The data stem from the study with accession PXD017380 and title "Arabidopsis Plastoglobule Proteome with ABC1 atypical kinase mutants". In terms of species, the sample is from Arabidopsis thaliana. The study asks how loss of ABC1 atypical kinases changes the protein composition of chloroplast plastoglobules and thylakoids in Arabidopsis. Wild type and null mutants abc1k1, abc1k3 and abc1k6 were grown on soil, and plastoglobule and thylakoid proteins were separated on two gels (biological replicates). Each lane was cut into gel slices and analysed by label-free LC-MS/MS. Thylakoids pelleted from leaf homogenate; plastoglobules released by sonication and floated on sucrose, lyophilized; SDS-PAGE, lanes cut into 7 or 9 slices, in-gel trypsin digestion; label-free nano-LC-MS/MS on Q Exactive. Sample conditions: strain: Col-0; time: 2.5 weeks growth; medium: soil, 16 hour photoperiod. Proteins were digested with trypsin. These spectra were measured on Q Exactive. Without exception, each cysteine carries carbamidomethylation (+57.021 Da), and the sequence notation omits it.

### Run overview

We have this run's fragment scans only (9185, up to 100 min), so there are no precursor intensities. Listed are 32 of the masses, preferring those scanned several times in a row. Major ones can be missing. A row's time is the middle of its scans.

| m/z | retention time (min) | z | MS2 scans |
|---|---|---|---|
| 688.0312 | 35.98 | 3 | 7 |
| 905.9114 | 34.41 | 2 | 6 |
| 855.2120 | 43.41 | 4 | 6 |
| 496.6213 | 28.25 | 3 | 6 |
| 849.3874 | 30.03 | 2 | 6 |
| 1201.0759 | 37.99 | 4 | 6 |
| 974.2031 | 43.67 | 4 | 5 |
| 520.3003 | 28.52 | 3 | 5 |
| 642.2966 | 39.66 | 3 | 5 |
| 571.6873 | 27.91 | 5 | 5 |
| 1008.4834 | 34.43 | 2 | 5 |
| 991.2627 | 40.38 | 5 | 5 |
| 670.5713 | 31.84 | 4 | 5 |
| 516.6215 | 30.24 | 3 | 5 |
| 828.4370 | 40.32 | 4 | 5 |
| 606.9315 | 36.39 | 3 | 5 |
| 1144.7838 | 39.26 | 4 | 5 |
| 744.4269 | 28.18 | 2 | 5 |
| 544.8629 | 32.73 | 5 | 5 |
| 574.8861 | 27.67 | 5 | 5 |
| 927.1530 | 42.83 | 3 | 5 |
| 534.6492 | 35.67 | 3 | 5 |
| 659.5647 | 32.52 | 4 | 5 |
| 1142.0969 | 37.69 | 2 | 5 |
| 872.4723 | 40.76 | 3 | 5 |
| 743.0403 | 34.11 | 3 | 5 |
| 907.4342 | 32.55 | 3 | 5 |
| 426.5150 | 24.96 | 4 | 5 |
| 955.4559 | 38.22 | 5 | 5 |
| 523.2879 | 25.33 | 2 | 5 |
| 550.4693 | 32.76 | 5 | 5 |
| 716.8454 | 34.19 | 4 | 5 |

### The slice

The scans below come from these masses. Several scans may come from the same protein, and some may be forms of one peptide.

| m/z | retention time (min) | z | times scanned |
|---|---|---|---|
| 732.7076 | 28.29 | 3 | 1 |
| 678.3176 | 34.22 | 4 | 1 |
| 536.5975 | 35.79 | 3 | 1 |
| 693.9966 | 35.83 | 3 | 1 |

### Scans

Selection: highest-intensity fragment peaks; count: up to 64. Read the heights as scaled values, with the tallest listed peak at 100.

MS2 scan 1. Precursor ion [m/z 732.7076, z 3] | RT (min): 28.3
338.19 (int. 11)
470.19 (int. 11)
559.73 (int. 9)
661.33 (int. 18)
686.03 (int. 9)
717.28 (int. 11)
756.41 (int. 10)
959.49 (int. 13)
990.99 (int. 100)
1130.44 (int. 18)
Annotation: y2 338.19, y13²⁺ 756.41, y17²⁺ 990.99
Ranking:
1. SKPENELATLNGVM(ox)KTEYR - about even
From: 3-hydroxyisobutyryl-CoA hydrolase-like protein 3, mitochondrial (At4g13360, Q9T0K7), if the peptide is right

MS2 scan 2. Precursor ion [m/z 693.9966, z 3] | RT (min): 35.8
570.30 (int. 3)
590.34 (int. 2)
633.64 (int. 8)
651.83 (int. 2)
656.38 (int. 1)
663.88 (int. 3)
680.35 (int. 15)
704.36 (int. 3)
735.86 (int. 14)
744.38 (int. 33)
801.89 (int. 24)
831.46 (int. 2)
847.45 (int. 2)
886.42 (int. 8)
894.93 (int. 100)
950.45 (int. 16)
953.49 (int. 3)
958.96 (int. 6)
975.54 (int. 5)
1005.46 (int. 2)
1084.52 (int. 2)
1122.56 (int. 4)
Annotation: y8²⁺ 570.30, y9²⁺ 651.83, y10²⁺ 680.35, y11²⁺ 744.38, y12²⁺ 801.89, y13²⁺ 894.93, y14²⁺ 958.96, y4-NH3 590.34, y6-NH3 847.45, y8-NH3 1122.56, y11-NH3²⁺ 735.86, y13-NH3²⁺ 886.42, y14-NH3²⁺ 950.45
Ranking:
1. YQWDQGYFQQEIYRR - almost certain
From: Photosystem II CP47 reaction center protein (psbB, P56777)

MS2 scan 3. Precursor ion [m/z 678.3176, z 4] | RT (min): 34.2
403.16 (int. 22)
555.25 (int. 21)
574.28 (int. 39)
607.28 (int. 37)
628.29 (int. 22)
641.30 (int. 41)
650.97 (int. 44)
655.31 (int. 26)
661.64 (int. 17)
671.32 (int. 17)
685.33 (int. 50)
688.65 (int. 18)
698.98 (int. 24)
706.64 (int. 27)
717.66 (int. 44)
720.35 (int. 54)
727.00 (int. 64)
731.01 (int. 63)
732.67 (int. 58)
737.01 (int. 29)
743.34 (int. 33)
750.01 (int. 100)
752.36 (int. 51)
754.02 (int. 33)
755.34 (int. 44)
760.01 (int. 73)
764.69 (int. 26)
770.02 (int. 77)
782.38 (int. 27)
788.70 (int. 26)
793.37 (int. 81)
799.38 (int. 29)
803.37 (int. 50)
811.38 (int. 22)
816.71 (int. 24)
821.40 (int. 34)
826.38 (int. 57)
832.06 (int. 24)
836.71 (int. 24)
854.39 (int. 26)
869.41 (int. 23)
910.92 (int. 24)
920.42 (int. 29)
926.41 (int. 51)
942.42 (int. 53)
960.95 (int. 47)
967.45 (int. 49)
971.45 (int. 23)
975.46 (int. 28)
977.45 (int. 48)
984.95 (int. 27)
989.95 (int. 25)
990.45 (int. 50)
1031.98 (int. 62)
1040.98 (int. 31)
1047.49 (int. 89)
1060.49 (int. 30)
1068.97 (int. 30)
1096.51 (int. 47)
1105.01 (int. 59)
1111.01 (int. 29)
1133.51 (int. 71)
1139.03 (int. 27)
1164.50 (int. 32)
Annotation: no assignments
Ranking: not identified

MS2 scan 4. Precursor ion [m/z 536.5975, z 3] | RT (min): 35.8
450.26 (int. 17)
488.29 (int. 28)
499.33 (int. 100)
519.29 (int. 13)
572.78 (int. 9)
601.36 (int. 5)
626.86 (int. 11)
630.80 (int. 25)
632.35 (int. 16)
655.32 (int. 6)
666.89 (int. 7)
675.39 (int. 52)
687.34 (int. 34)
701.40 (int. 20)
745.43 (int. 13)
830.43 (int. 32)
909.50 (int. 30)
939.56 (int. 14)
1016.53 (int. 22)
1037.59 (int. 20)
Annotation: y4 499.33, y6 701.40, y8 1016.53, y10²⁺ 630.80, y11²⁺ 687.34
Ranking:
1. SFLDEWESDPRVK - almost certain
From: 3-hydroxyisobutyryl-CoA hydrolase-like protein 3, mitochondrial (At4g13360, Q9T0K7)

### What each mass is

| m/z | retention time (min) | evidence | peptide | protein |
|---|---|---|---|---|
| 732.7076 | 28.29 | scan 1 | SKPENELATLNGVM(ox)KTEYR (uncertain) | At4g13360, if the peptide is right |
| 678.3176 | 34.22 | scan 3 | unassigned | - |
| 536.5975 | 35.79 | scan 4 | SFLDEWESDPRVK | At4g13360 |
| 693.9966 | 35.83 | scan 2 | YQWDQGYFQQEIYRR | psbB |